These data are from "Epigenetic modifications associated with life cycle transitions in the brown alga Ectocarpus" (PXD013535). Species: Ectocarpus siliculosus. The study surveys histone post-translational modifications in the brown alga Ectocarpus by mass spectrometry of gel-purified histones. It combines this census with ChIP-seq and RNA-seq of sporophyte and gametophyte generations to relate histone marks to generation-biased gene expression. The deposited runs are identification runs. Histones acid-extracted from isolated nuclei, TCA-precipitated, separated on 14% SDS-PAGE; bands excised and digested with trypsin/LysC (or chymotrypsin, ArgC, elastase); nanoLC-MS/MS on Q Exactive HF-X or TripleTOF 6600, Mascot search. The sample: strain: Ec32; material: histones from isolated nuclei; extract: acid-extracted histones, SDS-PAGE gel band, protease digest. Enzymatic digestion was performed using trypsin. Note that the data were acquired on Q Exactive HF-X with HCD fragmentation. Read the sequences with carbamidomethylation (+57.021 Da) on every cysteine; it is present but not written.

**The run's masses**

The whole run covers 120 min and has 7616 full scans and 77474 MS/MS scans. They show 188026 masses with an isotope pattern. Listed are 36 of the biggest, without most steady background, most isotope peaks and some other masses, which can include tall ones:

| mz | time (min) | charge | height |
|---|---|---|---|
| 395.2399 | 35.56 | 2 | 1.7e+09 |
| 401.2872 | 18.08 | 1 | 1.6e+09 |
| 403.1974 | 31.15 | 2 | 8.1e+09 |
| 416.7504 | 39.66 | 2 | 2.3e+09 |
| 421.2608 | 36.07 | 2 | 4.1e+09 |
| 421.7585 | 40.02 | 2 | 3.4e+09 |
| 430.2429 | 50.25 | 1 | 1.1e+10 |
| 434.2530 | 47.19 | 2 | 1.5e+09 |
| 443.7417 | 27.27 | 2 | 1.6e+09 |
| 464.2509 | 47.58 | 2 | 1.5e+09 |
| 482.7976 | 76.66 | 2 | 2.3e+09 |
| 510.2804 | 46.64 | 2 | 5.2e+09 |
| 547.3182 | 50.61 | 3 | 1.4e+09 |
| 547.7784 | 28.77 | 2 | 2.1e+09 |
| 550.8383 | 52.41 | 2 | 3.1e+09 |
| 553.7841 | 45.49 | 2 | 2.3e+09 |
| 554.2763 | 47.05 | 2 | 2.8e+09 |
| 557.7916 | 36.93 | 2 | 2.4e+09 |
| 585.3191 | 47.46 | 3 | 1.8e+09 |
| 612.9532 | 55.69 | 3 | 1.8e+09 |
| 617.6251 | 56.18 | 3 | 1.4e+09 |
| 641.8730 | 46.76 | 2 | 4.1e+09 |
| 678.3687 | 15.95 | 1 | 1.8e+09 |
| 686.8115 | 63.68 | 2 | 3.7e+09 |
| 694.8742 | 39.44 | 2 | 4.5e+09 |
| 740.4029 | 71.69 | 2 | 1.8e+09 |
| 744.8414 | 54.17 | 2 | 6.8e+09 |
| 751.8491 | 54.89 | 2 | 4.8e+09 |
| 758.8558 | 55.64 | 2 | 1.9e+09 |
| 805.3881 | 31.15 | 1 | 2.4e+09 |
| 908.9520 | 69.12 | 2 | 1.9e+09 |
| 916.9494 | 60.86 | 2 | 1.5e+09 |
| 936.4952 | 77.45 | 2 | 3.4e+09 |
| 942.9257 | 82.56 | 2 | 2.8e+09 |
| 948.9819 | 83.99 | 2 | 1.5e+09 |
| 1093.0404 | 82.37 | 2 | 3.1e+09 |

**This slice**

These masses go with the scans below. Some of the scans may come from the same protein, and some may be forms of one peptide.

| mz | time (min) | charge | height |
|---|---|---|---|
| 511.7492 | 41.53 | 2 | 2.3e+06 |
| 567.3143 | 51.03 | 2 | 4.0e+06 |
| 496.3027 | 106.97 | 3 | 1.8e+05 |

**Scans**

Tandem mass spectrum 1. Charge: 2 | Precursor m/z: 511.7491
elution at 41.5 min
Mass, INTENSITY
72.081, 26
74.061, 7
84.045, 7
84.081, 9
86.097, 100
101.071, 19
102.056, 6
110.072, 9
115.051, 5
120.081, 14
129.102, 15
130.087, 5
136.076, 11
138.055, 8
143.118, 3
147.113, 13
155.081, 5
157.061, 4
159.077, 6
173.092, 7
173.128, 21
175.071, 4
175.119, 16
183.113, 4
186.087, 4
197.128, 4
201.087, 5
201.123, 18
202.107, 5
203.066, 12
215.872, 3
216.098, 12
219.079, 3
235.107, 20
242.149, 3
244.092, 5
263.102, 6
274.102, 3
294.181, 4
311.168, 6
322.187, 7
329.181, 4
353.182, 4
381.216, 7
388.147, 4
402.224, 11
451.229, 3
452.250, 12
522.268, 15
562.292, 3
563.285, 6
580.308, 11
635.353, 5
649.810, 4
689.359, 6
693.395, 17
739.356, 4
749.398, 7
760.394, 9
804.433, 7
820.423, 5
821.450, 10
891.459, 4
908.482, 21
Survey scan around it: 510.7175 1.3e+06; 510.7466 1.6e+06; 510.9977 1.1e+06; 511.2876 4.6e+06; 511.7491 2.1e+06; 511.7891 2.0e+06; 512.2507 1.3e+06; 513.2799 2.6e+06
Assigned peaks: 175.12 = y1, 322.19 = y2, 451.23 = y3, 522.27 = y4, 635.35 = y5, 749.40 = y6, 203.07 = b2, 274.10 = b3, 388.15 = b4, 175.07 = a2, 84.05 = immonium E-H2O, 86.10 = immonium L/I, 102.06 = immonium E, 120.08 = immonium F
Ranking:
- SDANIAEFR: confident
Protein: DUF962 domain-containing protein (Esi_0127_0043, D7FJ56)

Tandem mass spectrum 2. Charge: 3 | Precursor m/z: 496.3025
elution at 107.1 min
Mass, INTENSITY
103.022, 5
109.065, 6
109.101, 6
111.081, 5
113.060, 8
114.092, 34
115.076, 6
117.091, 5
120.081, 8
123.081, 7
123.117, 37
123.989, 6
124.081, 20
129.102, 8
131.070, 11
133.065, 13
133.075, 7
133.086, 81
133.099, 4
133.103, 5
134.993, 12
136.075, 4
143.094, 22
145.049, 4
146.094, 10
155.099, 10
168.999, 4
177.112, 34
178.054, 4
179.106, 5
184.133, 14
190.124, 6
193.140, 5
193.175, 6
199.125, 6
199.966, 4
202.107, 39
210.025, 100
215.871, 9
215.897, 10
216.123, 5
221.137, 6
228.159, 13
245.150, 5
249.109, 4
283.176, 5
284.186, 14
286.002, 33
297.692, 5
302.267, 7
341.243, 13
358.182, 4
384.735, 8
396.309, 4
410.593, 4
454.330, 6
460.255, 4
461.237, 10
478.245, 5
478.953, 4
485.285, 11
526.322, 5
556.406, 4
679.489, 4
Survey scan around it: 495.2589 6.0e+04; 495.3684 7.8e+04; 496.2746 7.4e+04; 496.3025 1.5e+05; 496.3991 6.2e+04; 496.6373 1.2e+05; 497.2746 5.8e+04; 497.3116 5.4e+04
Assigned peaks: no ion series assigned
Ranking: unknown

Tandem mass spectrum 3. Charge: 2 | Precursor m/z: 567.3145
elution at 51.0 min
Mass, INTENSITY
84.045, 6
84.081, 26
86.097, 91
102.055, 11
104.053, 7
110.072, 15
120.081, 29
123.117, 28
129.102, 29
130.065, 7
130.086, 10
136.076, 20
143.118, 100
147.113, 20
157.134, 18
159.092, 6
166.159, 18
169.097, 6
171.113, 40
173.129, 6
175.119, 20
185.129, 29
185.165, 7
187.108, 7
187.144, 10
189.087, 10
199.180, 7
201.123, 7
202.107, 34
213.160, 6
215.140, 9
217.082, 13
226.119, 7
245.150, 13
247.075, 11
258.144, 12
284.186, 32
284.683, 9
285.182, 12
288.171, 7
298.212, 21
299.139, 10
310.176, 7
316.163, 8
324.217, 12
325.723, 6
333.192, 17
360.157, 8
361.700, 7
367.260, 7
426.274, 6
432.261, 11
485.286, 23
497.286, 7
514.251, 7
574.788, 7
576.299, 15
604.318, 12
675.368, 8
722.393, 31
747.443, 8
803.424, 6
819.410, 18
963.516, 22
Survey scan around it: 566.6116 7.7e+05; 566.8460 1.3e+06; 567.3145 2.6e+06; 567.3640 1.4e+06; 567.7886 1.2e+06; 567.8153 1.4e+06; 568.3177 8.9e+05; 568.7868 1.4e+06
Assigned peaks: no ion series assigned
Ranking: no reliable match

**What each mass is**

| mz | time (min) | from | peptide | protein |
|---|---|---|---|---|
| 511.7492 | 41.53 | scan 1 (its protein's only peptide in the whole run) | SDANIAEFR | DUF962 domain-containing protein (D7FJ56) (rests on one peptide) |
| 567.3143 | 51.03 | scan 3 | unknown | - |
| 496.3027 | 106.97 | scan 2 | unknown | - |